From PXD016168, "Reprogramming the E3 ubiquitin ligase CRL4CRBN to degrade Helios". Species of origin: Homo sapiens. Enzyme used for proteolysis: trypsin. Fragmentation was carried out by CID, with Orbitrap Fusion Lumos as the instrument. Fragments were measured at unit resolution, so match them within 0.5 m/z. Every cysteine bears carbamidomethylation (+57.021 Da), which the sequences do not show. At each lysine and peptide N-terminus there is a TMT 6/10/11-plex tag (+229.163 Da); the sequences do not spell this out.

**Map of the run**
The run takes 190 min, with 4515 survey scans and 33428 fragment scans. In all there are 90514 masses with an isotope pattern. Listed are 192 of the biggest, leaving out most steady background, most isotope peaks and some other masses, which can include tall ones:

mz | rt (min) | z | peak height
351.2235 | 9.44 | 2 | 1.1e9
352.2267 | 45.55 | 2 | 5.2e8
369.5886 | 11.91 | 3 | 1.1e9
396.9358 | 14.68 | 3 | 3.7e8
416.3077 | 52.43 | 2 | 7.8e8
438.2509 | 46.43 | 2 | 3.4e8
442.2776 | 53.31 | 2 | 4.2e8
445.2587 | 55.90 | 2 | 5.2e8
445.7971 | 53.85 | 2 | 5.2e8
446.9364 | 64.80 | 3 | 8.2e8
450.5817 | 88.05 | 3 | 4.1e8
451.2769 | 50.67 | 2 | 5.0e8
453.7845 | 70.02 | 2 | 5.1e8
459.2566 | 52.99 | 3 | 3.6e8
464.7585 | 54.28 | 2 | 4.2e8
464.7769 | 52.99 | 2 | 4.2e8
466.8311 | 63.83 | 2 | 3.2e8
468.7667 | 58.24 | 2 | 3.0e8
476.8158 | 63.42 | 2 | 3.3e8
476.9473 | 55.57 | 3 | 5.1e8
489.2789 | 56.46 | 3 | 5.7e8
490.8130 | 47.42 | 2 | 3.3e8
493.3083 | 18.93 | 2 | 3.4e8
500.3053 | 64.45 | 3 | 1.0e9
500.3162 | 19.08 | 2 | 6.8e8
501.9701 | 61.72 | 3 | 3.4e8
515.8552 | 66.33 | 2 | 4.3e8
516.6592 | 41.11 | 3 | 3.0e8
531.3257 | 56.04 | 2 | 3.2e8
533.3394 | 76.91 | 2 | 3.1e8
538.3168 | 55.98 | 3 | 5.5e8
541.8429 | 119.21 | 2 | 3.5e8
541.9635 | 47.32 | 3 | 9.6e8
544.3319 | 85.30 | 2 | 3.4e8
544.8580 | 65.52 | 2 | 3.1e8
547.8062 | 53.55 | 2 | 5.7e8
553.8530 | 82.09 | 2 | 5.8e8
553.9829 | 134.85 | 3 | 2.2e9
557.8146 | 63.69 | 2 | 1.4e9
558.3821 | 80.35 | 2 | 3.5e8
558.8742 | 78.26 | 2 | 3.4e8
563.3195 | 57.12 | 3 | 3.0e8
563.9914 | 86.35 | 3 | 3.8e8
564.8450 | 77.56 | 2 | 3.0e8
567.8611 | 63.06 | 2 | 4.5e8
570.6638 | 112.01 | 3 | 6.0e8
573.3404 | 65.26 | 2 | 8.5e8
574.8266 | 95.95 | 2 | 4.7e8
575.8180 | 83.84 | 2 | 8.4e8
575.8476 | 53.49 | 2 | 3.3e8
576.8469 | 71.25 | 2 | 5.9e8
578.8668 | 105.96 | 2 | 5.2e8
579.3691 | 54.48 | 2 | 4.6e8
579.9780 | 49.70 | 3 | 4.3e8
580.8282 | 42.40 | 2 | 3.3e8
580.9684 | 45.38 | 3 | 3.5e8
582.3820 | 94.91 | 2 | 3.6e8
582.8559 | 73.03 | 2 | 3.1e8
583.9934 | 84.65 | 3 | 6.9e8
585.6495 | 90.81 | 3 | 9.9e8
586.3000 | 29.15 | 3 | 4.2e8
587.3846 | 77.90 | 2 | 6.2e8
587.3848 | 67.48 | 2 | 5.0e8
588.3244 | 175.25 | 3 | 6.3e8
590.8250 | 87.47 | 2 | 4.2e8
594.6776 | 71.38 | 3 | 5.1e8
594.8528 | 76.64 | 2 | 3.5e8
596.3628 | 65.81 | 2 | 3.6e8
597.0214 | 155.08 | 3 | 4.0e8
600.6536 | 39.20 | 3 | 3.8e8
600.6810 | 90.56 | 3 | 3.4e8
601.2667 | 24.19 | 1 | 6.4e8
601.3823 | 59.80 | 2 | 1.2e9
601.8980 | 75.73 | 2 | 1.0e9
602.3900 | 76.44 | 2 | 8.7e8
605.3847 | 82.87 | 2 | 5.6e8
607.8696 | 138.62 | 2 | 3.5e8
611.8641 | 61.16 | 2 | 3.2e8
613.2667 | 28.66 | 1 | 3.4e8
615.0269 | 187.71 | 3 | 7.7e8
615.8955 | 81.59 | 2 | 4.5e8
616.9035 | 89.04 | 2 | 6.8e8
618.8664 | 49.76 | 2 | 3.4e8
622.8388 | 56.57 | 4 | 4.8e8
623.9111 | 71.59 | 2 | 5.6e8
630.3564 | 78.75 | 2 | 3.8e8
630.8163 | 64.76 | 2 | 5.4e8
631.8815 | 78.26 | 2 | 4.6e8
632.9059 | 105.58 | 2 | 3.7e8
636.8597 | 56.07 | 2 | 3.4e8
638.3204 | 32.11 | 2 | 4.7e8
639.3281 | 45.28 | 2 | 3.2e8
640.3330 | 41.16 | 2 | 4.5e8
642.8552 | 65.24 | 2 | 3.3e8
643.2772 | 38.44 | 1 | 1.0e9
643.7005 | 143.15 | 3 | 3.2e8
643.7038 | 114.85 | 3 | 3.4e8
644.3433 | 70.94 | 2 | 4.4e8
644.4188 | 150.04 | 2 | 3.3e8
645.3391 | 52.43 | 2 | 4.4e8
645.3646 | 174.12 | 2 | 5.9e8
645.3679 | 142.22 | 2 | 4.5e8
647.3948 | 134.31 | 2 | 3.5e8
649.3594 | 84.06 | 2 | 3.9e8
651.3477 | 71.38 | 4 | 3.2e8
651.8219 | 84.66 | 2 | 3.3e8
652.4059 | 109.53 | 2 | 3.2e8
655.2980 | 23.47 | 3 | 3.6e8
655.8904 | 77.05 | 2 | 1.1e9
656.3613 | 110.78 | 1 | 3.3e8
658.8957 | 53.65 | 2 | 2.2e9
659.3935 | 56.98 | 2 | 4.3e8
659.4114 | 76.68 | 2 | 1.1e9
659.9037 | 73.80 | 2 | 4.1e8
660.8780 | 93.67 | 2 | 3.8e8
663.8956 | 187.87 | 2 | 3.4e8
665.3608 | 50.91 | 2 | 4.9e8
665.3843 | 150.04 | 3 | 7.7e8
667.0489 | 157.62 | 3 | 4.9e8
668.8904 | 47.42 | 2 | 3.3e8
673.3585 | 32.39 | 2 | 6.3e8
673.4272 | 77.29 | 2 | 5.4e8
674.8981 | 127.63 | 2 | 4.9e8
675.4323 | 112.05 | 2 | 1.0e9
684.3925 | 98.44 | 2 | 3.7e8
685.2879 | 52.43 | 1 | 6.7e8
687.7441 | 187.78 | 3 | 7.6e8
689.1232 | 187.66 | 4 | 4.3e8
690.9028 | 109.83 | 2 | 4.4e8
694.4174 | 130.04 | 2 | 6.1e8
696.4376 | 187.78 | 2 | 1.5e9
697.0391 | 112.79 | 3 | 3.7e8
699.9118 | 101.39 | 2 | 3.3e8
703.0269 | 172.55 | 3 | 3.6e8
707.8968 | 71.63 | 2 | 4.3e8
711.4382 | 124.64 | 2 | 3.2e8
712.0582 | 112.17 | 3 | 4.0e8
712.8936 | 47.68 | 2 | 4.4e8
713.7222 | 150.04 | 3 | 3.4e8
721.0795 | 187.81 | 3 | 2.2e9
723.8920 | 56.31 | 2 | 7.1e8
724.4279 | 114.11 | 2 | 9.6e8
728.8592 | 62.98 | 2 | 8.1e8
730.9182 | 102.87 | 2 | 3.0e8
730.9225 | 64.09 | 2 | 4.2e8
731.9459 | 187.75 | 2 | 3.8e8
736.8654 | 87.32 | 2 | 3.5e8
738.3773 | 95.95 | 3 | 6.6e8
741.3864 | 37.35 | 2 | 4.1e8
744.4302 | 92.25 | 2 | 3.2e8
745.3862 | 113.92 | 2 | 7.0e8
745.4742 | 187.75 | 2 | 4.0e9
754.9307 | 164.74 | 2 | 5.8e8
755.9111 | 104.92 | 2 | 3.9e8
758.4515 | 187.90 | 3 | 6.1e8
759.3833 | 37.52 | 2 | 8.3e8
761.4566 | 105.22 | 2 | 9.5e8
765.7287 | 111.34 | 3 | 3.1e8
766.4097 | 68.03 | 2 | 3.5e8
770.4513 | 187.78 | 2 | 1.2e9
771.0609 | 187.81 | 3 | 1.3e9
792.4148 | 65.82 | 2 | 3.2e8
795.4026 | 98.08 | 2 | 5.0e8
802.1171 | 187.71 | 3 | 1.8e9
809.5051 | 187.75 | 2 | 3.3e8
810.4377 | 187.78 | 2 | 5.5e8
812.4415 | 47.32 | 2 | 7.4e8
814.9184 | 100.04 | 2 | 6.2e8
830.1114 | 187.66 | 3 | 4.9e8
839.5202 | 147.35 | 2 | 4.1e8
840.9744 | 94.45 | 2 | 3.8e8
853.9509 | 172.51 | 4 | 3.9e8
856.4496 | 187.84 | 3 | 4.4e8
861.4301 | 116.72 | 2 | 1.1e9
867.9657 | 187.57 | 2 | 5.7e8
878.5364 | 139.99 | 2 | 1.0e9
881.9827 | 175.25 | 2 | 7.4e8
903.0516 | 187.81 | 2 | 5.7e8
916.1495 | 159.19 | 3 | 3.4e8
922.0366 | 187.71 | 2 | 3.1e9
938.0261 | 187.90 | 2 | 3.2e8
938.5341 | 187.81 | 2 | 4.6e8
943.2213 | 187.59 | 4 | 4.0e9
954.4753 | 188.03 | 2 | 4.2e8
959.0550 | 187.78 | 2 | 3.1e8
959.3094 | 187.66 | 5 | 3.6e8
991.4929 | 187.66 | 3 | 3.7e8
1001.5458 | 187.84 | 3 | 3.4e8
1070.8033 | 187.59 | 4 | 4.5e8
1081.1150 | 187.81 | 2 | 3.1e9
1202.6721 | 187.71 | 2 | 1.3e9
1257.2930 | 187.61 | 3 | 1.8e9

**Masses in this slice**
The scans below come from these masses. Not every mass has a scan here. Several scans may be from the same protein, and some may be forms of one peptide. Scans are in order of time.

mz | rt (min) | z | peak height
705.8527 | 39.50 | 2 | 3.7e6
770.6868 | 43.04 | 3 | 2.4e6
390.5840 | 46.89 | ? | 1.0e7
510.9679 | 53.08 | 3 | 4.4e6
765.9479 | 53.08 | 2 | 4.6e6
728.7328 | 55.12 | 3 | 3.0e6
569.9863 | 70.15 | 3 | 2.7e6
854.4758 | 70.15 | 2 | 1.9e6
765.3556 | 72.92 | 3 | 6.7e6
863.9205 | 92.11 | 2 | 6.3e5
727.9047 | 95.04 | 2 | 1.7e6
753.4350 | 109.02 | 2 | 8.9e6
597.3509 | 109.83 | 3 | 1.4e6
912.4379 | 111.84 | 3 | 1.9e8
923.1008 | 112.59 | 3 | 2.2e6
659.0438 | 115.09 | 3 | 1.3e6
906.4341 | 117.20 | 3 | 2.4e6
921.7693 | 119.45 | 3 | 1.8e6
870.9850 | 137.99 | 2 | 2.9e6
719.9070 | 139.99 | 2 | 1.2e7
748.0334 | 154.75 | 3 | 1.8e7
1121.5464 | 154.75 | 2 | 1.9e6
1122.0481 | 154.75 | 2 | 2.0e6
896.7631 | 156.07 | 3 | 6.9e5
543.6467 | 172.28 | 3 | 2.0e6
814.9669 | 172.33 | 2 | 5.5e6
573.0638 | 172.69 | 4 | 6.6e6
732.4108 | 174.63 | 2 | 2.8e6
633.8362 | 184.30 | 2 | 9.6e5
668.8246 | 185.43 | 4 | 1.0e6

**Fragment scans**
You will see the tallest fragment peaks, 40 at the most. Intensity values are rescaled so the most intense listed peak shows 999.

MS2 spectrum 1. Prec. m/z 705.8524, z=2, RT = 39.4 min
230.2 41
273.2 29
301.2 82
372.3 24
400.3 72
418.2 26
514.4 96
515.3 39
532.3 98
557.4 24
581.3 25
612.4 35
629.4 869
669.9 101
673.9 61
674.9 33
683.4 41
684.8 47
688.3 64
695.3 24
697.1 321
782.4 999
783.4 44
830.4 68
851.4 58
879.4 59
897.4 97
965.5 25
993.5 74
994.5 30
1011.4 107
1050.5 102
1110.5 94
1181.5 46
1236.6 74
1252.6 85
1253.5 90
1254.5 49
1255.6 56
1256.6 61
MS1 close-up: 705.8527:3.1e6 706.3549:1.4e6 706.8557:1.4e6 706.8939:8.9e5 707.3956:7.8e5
First choice: AVNN(deam)SNYGWR
Match confidence: almost certain
Fragment ions:
273.2  a1
301.2  b1
372.3  a2
418.2  y3
514.4  b3
515.3  b3 isotope
581.3  y4
612.4  b4-17
629.4  b4
688.3  a5
695.3  y5
697.1  p-18^2
782.4  y6
783.4  y6 isotope
830.4  b6
879.4  y7-18
897.4  y7
965.5  a7
1011.4  y8
1050.5  b8
1110.5  y9
1236.6  b9

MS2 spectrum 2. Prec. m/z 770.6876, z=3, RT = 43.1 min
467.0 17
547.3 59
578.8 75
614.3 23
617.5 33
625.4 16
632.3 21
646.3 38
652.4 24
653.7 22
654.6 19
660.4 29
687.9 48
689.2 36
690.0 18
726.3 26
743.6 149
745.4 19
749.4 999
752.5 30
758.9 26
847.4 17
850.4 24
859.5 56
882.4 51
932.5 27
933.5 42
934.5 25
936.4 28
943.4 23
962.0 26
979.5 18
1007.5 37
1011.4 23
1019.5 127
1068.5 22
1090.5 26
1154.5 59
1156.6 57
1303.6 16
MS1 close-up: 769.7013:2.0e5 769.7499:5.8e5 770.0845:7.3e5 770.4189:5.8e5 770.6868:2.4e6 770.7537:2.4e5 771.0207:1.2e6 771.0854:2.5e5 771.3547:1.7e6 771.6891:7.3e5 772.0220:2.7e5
First choice: DSDLM(ox)EAFHCNQTQVNR
Match confidence: almost certain
Fragment ions:
547.3  b3
578.8  y9^2
617.5  y5
646.3  b9^2
652.4  y10^2
660.4  b4
687.9  y11^2
726.3  b10^2
743.6  y12-18^2
745.4  y6
752.5  y12^2
859.5  y7
882.4  y14^2
936.4  b6
962.0  b14^2
1007.5  b7
1011.4  b15^2
1019.5  y8
1068.5  b16^2
1154.5  b8
1156.6  y9
1303.6  y10

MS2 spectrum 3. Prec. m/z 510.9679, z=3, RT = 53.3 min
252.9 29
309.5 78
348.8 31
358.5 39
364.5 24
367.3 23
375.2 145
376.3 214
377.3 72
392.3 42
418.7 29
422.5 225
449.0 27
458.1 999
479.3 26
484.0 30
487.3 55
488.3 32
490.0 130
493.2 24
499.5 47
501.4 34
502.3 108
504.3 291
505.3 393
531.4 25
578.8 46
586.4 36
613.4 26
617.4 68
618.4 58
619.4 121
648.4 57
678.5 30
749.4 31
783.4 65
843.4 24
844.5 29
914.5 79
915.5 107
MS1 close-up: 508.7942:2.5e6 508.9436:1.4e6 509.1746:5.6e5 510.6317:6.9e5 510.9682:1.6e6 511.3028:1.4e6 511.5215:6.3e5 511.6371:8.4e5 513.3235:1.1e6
First choice: DIQEQALQK
Match confidence: almost certain
Fragment ions:
376.3  y1
377.3  y1 isotope
422.5  b5^2
458.1  b6^2
487.3  y2-17
504.3  y2
586.4  b3
617.4  y3
843.4  b5
914.5  b6

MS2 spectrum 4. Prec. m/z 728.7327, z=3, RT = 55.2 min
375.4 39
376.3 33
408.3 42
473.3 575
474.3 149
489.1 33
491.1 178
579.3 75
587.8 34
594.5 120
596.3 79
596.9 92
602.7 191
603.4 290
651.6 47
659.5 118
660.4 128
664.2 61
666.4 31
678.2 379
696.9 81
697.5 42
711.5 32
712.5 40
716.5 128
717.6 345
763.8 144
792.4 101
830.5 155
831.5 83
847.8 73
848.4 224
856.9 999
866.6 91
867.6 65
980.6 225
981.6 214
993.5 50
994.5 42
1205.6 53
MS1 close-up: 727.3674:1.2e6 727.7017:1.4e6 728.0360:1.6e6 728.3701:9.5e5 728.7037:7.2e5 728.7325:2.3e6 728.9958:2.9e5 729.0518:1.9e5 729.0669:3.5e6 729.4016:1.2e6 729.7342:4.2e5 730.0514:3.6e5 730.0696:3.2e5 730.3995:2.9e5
First choice: IHVSTVNPNYNGGEPK
Match confidence: almost certain
Fragment ions:
473.3  y2
474.3  y2 isotope
491.1  b7^2
596.3  b9^2
602.7  y9^2
659.5  y4
666.4  b4
678.2  b10^2
716.5  y5
763.8  b12^2
792.4  b13^2
830.5  y6
831.5  y6 isotope
856.9  b14^2
866.6  b6
867.6  b6 isotope
980.6  b7
993.5  y7

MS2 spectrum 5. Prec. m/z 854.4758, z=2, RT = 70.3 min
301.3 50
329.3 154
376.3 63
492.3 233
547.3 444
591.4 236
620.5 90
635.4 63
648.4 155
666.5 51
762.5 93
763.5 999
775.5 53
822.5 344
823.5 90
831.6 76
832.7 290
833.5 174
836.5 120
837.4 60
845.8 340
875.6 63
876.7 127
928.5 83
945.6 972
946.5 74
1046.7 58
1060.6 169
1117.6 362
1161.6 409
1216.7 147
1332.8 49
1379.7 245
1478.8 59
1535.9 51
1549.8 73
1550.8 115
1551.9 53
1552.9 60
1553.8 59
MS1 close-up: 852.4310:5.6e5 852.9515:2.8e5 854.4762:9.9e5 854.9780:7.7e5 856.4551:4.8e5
First choice: VYVGNLGNN(deam)GNK
Match confidence: highly likely
Fragment ions:
301.3  a1
329.3  b1
376.3  y1
492.3  b2
547.3  y3
591.4  b3
620.5  a4
648.4  b4
762.5  b5
833.5  y6
845.8  p-18^2
875.6  b6
928.5  y7-18
1046.7  b8
1060.6  y8
1117.6  y9
1161.6  b9
1216.7  y10
1332.8  b11
1379.7  y11

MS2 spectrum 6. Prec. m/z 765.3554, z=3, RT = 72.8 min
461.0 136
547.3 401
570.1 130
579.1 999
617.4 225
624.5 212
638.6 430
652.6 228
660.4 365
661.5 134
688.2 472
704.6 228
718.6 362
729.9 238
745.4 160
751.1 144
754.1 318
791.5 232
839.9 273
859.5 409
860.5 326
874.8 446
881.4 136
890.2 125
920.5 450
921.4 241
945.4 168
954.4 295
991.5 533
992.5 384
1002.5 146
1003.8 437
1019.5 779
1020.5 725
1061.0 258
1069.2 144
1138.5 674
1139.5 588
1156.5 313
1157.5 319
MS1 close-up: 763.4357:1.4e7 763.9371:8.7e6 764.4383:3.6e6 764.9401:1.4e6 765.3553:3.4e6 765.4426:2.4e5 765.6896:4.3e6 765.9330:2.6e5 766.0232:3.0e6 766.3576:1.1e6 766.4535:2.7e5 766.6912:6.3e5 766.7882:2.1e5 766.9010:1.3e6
Relative to scan 2, this peptide measures about 16.00 Da lighter. Recurring here: that scan's y5, y6, y7, y8, y9, y9^2, y10^2 and y11^2. Moved by the same mass, divided by the ion's charge: that scan's b6 to 920.5, b7 to 991.5, b8 to 1138.5, b9^2 to 638.6, b10^2 to 718.6.
First choice: DSDLMEAFHCNQTQVNR
Match confidence: almost certain
Fragment ions:
461.0  b6^2
547.3  b3
579.1  y9^2
617.4  y5
638.6  b9^2
652.6  y10^2
660.4  b4
661.5  b4 isotope
688.2  y11^2
718.6  b10^2
745.4  y6
791.5  b5
859.5  y7
874.8  y14^2
890.2  b13^2
920.5  b6
921.4  b6 isotope
945.4  b14-17^2 or b14-18^2
954.4  b14^2
991.5  b7
992.5  b7 isotope
1002.5  y8-17
1003.8  b15^2
1019.5  y8
1138.5  b8
1139.5  b8 isotope
1156.5  y9

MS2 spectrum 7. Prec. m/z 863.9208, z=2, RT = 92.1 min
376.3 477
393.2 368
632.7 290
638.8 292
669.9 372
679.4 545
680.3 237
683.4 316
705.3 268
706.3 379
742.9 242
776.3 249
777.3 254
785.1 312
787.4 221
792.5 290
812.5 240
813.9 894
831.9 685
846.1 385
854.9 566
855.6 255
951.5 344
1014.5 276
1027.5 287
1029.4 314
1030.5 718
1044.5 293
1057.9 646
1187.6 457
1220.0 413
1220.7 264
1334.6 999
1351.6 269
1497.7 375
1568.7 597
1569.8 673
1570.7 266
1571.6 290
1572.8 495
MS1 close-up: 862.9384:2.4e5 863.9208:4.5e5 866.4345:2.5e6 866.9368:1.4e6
First choice: YFCSQECFK
Match confidence: almost certain
Fragment ions:
376.3  y1
393.2  b1
683.4  y3
787.4  b4
812.5  y4
854.9  p-18^2
1027.5  y6
1044.5  b6
1187.6  y7
1334.6  y8
1351.6  b8

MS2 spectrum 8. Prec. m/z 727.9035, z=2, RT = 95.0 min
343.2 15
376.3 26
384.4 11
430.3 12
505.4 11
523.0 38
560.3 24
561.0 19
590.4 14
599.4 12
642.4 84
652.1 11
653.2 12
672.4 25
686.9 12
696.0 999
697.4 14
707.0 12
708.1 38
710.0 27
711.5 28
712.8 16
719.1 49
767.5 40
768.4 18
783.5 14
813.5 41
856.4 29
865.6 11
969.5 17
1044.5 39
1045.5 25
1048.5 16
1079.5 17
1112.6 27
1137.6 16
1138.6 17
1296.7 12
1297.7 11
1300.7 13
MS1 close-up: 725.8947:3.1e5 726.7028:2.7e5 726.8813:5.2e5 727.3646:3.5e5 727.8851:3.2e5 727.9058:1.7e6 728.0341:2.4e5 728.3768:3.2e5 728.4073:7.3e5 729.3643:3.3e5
First choice: ISLEMM(ox)EK
Match confidence: more likely than not
Other possibilities: ISLEM(ox)MEK - less likely
The peaks do not settle the modification site.
Fragment ions (best match):
376.3  y1
672.4  b4
719.1  p-18^2
1079.5  b7
1112.6  y7

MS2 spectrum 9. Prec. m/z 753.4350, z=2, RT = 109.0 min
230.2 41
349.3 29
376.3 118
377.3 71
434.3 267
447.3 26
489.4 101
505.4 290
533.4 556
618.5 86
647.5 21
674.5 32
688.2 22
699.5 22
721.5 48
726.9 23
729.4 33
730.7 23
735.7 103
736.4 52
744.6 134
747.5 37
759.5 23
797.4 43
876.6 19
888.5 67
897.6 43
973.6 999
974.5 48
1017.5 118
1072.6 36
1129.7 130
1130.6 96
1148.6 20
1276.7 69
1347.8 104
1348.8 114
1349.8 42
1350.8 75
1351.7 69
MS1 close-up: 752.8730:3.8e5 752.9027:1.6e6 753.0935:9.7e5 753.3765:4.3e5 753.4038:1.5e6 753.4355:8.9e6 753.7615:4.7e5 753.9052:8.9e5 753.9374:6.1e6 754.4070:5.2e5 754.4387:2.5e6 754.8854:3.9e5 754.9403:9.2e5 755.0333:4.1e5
First choice: FGVPEEEIK
Match confidence: almost certain
Fragment ions:
349.3  a1
376.3  y1
377.3  b1
434.3  b2
489.4  y2
505.4  a3
533.4  b3
618.5  y3
729.4  y4-18
744.6  p-18^2
747.5  y4
759.5  b5
876.6  y5
888.5  b6
973.6  y6
974.5  y6 isotope
1017.5  b7
1072.6  y7
1129.7  y8

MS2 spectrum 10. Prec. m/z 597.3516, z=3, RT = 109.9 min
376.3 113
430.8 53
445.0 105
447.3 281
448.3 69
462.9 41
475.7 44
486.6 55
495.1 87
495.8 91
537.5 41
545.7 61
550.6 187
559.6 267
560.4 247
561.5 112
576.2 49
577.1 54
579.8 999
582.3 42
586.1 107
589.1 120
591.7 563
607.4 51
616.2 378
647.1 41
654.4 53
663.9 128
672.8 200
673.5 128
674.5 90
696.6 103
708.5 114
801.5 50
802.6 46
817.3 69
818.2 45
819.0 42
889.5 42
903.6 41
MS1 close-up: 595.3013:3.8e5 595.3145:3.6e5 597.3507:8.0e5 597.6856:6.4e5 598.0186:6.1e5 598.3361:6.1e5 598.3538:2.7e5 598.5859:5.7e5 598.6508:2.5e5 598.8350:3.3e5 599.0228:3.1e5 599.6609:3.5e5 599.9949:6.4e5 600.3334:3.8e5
First choice: YNFPHTQLLAK
Match confidence: almost certain
Fragment ions:
376.3  y1
445.0  b5^2
447.3  y2
448.3  y2 isotope
495.1  b6^2
550.6  b7-18^2
559.6  b7^2
591.7  p-18^3
616.2  b8^2
654.4  b3
672.8  b9^2
673.5  y4
801.5  y5

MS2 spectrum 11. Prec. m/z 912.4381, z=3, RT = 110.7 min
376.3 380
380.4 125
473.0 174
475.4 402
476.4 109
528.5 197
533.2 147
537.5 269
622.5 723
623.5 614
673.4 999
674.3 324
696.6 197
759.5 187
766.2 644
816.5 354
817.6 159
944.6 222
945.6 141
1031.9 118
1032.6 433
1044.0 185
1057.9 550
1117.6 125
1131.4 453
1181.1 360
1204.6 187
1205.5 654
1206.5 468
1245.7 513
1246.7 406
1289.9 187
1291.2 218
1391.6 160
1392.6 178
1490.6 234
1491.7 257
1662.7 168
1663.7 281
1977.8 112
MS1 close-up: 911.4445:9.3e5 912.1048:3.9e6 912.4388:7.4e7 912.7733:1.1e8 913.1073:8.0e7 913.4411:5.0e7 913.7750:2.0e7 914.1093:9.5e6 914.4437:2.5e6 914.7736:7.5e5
First choice: VGTGEPCCDWVGDEGAGHFVK
Match confidence: almost certain
Fragment ions:
376.3  y1
380.4  y4^2
473.0  y7^2
475.4  y2
476.4  y2 isotope
537.5  y8^2
622.5  y3
673.4  b5
674.3  b5 isotope
696.6  b10^2
759.5  y4
766.2  y12^2
816.5  y5
817.6  y5 isotope
944.6  y7
945.6  y7 isotope
1031.9  y16^2
1057.9  b18^2
1131.4  b19^2
1205.5  b9
1206.5  b9 isotope
1245.7  y10
1246.7  y10 isotope
1391.6  b10
1490.6  b11
1491.7  b11 isotope
1662.7  b13

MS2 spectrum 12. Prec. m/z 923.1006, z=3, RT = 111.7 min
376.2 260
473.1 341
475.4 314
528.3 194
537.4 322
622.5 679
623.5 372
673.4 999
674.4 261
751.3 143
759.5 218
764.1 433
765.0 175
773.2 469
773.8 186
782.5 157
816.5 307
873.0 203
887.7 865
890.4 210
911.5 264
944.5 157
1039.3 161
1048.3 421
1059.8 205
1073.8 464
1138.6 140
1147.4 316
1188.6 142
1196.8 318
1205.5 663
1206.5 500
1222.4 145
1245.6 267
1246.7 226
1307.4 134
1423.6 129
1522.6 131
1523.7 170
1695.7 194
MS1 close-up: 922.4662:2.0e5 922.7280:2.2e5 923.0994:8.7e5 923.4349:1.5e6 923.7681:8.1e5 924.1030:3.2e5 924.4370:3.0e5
Compared with scan 11, the neutral mass is about 31.99 Da heavier. The peaks in common include that scan's y2, y3, y4, y5, y7, y7^2, y8^2 and y10. Shifted by that mass, divided by the ion's charge: that scan's b10 to 1423.6, b11 to 1522.6, b19^2 to 1147.4, y16^2 to 1048.3.
First choice: VGTGEPCCDW(diox)VGDEGAGHFVK
Match confidence: highly likely
Fragment ions:
376.2  y1
473.1  y7^2
475.4  y2
537.4  y8^2
622.5  y3
673.4  b5
674.4  b5 isotope
759.5  y4
816.5  y5
887.7  y6
944.5  y7
1048.3  y16^2
1073.8  b18^2 or y8
1147.4  b19^2
1188.6  y9
1196.8  b20^2
1205.5  b9
1206.5  b9 isotope
1245.6  y10
1246.7  y10 isotope
1423.6  b10
1522.6  b11

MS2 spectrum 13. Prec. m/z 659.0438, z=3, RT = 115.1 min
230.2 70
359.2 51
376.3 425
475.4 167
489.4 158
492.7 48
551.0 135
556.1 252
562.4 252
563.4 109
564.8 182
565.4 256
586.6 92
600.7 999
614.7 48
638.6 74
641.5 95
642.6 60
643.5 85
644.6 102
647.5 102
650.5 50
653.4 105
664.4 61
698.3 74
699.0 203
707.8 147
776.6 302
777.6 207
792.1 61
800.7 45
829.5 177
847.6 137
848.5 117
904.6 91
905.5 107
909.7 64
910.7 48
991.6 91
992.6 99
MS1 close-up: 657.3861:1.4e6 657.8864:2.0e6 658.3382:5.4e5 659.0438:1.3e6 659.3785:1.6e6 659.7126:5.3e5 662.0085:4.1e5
First choice: YINQGVSHALTWK
Match confidence: almost certain
Fragment ions:
359.2  y1-17
376.3  y1
492.7  y6^2
562.4  y2
563.4  y2 isotope
564.8  b8^2
600.7  b9^2
614.7  y9^2
653.4  p-18^3
707.8  b11^2
776.6  y4
800.7  b12^2
829.5  y5-18
847.6  y5
904.6  b6
991.6  b7

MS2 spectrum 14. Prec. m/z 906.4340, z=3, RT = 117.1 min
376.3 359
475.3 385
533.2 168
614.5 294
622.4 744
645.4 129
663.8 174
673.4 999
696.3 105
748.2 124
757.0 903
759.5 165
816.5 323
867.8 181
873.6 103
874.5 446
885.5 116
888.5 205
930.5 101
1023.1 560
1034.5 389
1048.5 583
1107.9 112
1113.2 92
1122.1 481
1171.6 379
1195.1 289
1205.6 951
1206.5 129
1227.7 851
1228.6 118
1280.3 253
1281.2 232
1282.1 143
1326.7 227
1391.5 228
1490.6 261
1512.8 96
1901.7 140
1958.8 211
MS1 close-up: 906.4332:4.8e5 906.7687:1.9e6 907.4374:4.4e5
Relative to scan 11, this peptide measures about 18.01 Da lighter. Recurring here: that scan's b10, b10^2, b11, y1, y2, y3, y4 and y5. Moved by the same mass, divided by the ion's charge: scan 11's b18^2 to 1048.5, b19^2 to 1122.1, y10 to 1227.7, y12^2 to 757.0, y16^2 to 1023.1.
First choice: VGTGEPCCDWVGD(-h2o)EGAGHFVK
Match confidence: about even
Other possibilities: VGTGEPCCDWVGDE(-h2o)GAGHFVK - less likely
The peaks do not settle the modification site.
Fragment ions (best match):
376.3  y1
475.3  y2
614.5  y10^2
622.4  y3
645.4  a5
663.8  y11^2
673.4  b5
696.3  b10^2
757.0  y12^2
759.5  y4
816.5  y5
885.5  y14-18^2
930.5  b7
1023.1  y16^2
1048.5  b18^2
1113.2  b19-18^2
1122.1  b19^2
1171.6  b20^2
1195.1  y20^2
1205.6  b9
1206.5  b9 isotope
1227.7  y10
1228.6  y10 isotope
1326.7  y11
1391.5  b10
1490.6  b11
1512.8  y12
1901.7  b16
1958.8  b17

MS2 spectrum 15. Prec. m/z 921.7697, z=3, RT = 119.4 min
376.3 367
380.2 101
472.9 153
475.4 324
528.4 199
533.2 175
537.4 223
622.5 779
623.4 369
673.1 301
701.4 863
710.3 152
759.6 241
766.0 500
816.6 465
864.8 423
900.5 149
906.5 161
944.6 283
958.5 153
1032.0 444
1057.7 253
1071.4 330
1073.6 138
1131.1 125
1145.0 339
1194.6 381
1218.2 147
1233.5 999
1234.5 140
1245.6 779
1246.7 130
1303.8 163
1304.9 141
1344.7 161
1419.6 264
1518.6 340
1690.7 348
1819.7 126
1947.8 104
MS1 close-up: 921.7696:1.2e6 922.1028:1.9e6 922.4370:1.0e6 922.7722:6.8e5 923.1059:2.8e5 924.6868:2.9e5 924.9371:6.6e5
Relative to scan 11, this peptide measures about 27.99 Da heavier. Recurring here: scan 11's y4^2, y5, y7, y7^2, y8^2, y10, y12^2 and y16^2. Shifted by that mass, divided by the ion's charge: that scan's b5 to 701.4, b9 to 1233.5, b10 to 1419.6, b10^2 to 710.3, b11 to 1518.6.
First choice: VGT(fo)GEPCCDWVGDEGAGHFVK
Match confidence: highly likely
Fragment ions:
376.3  y1
380.2  y4^2
472.9  y7^2
475.4  y2
537.4  y8^2
622.5  y3
673.1  y11^2
701.4  b5
710.3  b10^2
759.6  y4
766.0  y12^2
816.6  y5
944.6  y7
958.5  b7
1032.0  y16^2
1071.4  b18^2
1073.6  y8
1145.0  b19^2
1194.6  b20^2
1218.2  y20^2
1233.5  b9
1234.5  b9 isotope
1245.6  y10
1246.7  y10 isotope
1344.7  y11
1419.6  b10
1518.6  b11
1690.7  b13
1819.7  b14
1947.8  b16

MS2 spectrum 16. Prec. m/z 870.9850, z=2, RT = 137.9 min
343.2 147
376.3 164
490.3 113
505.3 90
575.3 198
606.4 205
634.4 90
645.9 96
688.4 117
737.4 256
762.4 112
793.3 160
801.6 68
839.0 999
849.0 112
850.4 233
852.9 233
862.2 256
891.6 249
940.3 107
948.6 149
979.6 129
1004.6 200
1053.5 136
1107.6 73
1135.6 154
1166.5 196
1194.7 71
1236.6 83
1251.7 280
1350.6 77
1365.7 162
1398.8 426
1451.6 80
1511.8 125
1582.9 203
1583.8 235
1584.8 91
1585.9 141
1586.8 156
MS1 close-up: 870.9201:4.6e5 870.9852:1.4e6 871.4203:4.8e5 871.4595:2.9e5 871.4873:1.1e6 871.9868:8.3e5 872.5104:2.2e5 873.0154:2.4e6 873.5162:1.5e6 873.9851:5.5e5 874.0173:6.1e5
First choice: LFGSQEIMTEK
Match confidence: almost certain
Fragment ions:
343.2  b1
376.3  y1
490.3  b2
505.3  y2
606.4  y3
634.4  b4
737.4  y4
762.4  b5
850.4  y5
862.2  p-18^2
891.6  b6
979.6  y6
1004.6  b7
1135.6  b8
1194.7  y8
1236.6  b9
1251.7  y9
1365.7  b10
1398.8  y10

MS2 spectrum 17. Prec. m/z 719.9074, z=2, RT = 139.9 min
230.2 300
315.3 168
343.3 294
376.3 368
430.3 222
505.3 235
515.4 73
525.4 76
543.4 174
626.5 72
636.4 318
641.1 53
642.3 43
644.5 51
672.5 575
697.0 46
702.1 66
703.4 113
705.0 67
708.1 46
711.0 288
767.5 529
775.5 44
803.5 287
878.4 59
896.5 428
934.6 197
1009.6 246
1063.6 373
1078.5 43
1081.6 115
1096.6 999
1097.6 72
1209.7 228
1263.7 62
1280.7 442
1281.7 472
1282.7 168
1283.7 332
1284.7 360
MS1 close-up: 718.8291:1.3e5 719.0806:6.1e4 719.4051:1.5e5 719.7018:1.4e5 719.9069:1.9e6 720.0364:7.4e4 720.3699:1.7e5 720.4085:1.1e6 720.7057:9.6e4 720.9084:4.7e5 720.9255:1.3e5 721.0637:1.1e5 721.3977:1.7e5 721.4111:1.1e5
First choice: ISLEMMEK
Match confidence: almost certain
Fragment ions:
315.3  a1
343.3  b1
376.3  y1
430.3  b2
505.3  y2
515.4  a3
525.4  b3-18
543.4  b3
636.4  y3
644.5  a4
672.5  b4
711.0  p-18^2
767.5  y4
775.5  a5
803.5  b5
878.4  y5-18
896.5  y5
934.6  b6
1009.6  y6
1063.6  b7
1078.5  y7-18
1096.6  y7
1097.6  y7 isotope

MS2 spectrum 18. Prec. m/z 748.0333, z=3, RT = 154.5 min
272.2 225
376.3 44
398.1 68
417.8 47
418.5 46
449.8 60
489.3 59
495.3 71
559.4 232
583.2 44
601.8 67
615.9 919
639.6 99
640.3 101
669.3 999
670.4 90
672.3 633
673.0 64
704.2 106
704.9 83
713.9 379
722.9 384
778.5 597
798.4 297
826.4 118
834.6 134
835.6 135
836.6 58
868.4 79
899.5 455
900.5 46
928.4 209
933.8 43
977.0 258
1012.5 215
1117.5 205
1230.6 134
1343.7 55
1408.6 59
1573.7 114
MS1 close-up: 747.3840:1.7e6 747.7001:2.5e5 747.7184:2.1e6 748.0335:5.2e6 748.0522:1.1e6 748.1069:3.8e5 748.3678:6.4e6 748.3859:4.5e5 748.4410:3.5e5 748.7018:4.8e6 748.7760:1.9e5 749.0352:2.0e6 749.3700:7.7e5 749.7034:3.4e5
First choice: TMGFCYQILTEPNADPR
Match confidence: highly likely
Fragment ions:
272.2  y2
495.3  b6^2
559.4  b7^2
615.9  b8^2
669.3  y6
670.4  y6 isotope
672.3  b9^2
713.9  b10-18^2
722.9  b10^2
778.5  b11-18^2
798.4  y7
826.4  b5
899.5  y8
900.5  y8 isotope
928.4  b14^2
977.0  b15-18^2
1012.5  y9
1117.5  b7
1230.6  b8
1343.7  b9
1573.7  b11

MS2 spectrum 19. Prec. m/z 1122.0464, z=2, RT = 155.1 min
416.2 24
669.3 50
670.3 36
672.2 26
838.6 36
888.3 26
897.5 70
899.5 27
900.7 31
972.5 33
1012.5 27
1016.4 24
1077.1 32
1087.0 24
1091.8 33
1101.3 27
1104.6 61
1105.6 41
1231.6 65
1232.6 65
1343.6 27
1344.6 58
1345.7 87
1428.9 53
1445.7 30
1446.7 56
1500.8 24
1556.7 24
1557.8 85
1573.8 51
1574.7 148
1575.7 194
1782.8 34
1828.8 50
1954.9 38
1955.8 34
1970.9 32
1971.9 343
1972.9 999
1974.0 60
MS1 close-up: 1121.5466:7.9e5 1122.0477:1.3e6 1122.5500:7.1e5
Against scan 18, this peptide measures about 1.00 Da heavier. Shared peaks include that scan's y6, y8 and y9.
First choice: TMGFCYQ(deam)ILTEPNADPR
Match confidence: more likely than not
Fragment ions:
669.3  y6
899.5  y8
1012.5  y9
1101.3  b7-17
1231.6  b8
1344.6  b9
1445.7  b10
1556.7  b11-18
1557.8  b11-17
1574.7  b11
1828.8  a14
1954.9  b15-17
1955.8  b15-17 isotope
1971.9  b15

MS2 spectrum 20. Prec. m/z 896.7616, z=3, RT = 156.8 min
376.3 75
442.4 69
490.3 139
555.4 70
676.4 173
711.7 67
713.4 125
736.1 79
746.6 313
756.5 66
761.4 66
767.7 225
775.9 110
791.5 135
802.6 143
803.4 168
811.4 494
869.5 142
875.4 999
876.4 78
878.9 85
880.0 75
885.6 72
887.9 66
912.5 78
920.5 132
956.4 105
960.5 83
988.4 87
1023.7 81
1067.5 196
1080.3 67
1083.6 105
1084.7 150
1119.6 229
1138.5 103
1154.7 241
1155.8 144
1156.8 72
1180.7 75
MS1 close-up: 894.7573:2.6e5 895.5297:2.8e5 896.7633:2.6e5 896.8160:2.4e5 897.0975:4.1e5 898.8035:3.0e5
First choice: DVLGM(ox)AQDEM(ox)AQAFEDWNK
Match confidence: almost certain
Fragment ions:
376.3  y1
490.3  y2
676.4  y3
711.7  b11^2
761.4  b5
775.9  b12^2
791.5  y4
802.6  b13-18^2
811.4  b13^2
920.5  y5
960.5  b7
1067.5  y6
1138.5  y7

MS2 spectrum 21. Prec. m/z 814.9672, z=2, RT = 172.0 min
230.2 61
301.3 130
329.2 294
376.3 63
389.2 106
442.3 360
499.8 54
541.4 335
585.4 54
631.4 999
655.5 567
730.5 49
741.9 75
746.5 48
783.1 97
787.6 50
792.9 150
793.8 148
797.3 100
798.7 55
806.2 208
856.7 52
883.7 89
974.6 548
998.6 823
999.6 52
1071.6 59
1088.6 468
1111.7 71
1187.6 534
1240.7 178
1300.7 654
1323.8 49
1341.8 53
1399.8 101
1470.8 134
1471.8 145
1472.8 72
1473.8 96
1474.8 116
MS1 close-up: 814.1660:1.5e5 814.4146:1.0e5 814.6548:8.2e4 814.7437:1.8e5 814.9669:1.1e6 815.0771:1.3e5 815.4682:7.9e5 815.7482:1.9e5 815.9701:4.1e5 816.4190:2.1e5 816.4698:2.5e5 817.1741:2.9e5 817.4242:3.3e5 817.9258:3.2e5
First choice: VIVNPMDLETIR
Match confidence: almost certain
Fragment ions:
301.3  a1
329.2  b1
389.2  y3
442.3  b2
541.4  b3
585.4  y10-18^2
631.4  y5
655.5  b4
746.5  y6
806.2  p-18^2
883.7  b6
974.6  y8
998.6  b7
999.6  b7 isotope
1071.6  y9-17
1088.6  y9
1111.7  b8
1187.6  y10
1240.7  b9
1300.7  y11
1323.8  b10-18
1341.8  b10

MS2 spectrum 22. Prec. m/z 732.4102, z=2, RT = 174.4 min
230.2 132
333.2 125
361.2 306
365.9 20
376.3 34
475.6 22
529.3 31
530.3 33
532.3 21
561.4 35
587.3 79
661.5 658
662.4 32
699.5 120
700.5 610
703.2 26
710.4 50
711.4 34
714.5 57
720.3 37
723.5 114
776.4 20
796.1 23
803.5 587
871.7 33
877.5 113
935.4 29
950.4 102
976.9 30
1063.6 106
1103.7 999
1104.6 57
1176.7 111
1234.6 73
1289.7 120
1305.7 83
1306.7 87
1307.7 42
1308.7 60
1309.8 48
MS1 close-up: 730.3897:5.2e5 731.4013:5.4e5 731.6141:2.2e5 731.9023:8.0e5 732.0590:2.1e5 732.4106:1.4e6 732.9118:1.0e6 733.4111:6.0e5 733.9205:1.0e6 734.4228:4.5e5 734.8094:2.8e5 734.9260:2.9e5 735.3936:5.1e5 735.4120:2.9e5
First choice: MPETDFLIIR
Match confidence: almost certain
Fragment ions:
333.2  a1
361.2  b1
587.3  b3
661.5  y5
662.4  y5 isotope
723.5  p-18^2
776.4  y6
803.5  b5
877.5  y7
950.4  b6
1063.6  b7
1103.7  y9
1104.6  y9 isotope
1176.7  b8
1289.7  b9

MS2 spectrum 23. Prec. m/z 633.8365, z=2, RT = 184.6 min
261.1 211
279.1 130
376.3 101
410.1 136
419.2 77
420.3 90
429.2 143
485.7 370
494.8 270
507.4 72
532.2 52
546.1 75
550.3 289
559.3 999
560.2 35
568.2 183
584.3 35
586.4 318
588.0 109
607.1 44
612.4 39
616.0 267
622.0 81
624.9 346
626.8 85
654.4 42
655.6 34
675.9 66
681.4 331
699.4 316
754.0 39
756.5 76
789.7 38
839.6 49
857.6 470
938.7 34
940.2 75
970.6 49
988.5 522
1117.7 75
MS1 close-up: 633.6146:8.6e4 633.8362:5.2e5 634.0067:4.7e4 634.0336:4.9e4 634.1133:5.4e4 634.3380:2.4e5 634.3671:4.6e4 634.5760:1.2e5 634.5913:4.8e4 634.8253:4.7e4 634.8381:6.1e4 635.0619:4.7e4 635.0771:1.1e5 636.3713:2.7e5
First choice: VASVLGTMEM
Match confidence: almost certain
Fragment ions:
261.1  y2-18
279.1  y2
410.1  y3
568.2  y5
586.4  b4
624.9  p-18^2
681.4  y6
699.4  b5
756.5  b6
839.6  b7-18
857.6  b7
970.6  b8-18
988.5  b8
1117.7  b9

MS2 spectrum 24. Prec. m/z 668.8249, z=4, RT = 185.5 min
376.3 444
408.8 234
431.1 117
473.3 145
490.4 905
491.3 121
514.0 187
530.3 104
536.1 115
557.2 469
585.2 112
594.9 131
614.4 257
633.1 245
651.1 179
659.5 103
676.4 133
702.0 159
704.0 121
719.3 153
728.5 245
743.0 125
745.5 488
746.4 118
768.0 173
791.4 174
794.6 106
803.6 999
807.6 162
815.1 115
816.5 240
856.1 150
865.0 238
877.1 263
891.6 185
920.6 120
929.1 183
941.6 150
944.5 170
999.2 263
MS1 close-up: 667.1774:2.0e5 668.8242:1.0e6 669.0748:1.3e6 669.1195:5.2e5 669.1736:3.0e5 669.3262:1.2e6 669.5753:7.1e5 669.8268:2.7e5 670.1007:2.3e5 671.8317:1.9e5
Compared with scan 20, this peptide measures about 15.99 Da lighter. The peaks in common include scan 20's y1, y2, y3 and y4. Shifted by that mass, divided by the ion's charge: that scan's b5 to 745.5, b7 to 944.5, b11^2 to 704.0, b12^2 to 768.0, b13^2 to 803.6.
First choice: DVLGMAQDEM(ox)AQAFEDWNK
Match confidence: almost certain
Fragment ions:
376.3  y1
473.3  y2-17
490.4  y2
491.3  y2 isotope
557.2  b3
594.9  b9^2
614.4  b4
676.4  y3
704.0  b11^2
743.0  y10^2
745.5  b5
746.4  b5 isotope
768.0  b12^2
791.4  y4
794.6  b13-18^2
803.6  b13^2
807.6  y11^2
816.5  b6
865.0  y12^2
877.1  b14^2
920.6  y5 or y13-17^2
929.1  y13^2
941.6  b15^2
944.5  b7
999.2  b16^2

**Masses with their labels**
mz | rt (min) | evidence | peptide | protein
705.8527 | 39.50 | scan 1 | AVNN(deam)SNYGWR | THOC1
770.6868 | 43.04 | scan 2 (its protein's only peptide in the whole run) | DSDLM(ox)EAFHCNQTQVNR | RAD1 (rests on one peptide)
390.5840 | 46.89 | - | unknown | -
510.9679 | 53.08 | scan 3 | DIQEQALQK | KAT6A
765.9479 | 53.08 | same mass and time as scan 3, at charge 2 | DIQEQALQK | KAT6A
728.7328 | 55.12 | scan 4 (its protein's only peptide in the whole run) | IHVSTVNPNYNGGEPK | HOXC4 (rests on one peptide)
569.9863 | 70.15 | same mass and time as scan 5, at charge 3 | VYVGNLGNN(deam)GNK | SRSF3
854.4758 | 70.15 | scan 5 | VYVGNLGNN(deam)GNK | SRSF3
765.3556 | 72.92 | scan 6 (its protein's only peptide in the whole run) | DSDLMEAFHCNQTQVNR | RAD1 (rests on one peptide)
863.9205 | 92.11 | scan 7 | YFCSQECFK | METAP1
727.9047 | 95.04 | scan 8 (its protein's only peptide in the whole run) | ISLEMM(ox)EK (site uncertain) | MTHFSD (rests on one peptide)
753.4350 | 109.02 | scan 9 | FGVPEEEIK | TAF1 (or a close relative)
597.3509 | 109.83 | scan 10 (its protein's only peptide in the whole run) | YNFPHTQLLAK | TRDMT1 (rests on one peptide)
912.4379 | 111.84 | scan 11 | VGTGEPCCDWVGDEGAGHFVK | PGD
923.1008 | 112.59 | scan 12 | VGTGEPCCDW(diox)VGDEGAGHFVK | PGD
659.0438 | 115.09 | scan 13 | YINQGVSHALTWK | IPO7
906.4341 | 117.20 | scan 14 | VGTGEPCCDWVGD(-h2o)EGAGHFVK (site uncertain) | PGD
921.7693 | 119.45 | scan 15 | VGT(fo)GEPCCDWVGDEGAGHFVK | PGD
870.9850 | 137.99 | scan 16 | LFGSQEIMTEK | KAT6A
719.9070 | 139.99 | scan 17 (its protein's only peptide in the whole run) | ISLEMMEK | MTHFSD (rests on one peptide)
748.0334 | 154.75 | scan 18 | TMGFCYQILTEPNADPR | IPO7
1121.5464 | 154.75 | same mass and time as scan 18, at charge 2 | TMGFCYQILTEPNADPR | IPO7
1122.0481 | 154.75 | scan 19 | TMGFCYQ(deam)ILTEPNADPR (uncertain) | IPO7, if the peptide is right
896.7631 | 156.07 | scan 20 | DVLGM(ox)AQDEM(ox)AQAFEDWNK | PGD
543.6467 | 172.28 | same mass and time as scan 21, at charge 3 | VIVNPMDLETIR | TAF1
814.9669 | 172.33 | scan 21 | VIVNPMDLETIR | TAF1
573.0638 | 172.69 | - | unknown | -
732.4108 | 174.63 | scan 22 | MPETDFLIIR | TAF1 (or a close relative)
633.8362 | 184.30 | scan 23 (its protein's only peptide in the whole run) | VASVLGTMEM | AKR7A2 (rests on one peptide)
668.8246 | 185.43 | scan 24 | DVLGMAQDEM(ox)AQAFEDWNK | PGD

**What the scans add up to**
- Scans 3 and 16: 2 peptides of Histone acetyltransferase KAT6A (KAT6A, Q92794). These scans cover residues 470-480 and 487-495 of its 2004 residues.
- Scans 9, 21 and 22: 3 peptides of Transcription initiation factor TFIID subunit 1 (TAF1, P21675). These scans cover residues 778-787, 1031-1039 and 1564-1575 of its 1893 residues. 2 of the peptides could also come from a close relative.
- Scans 11, 12, 14, 15, 20 and 24: 2 peptides of 6-phosphogluconate dehydrogenase, decarboxylating (PGD, P52209). These scans cover residues 164-184 and 207-225 of its 483 residues.
- Scans 13 and 18: 2 peptides of Importin-7 (IPO7, O95373). These scans cover residues 328-340 and 411-427 of its 1038 residues. Scan 19 may belong here too.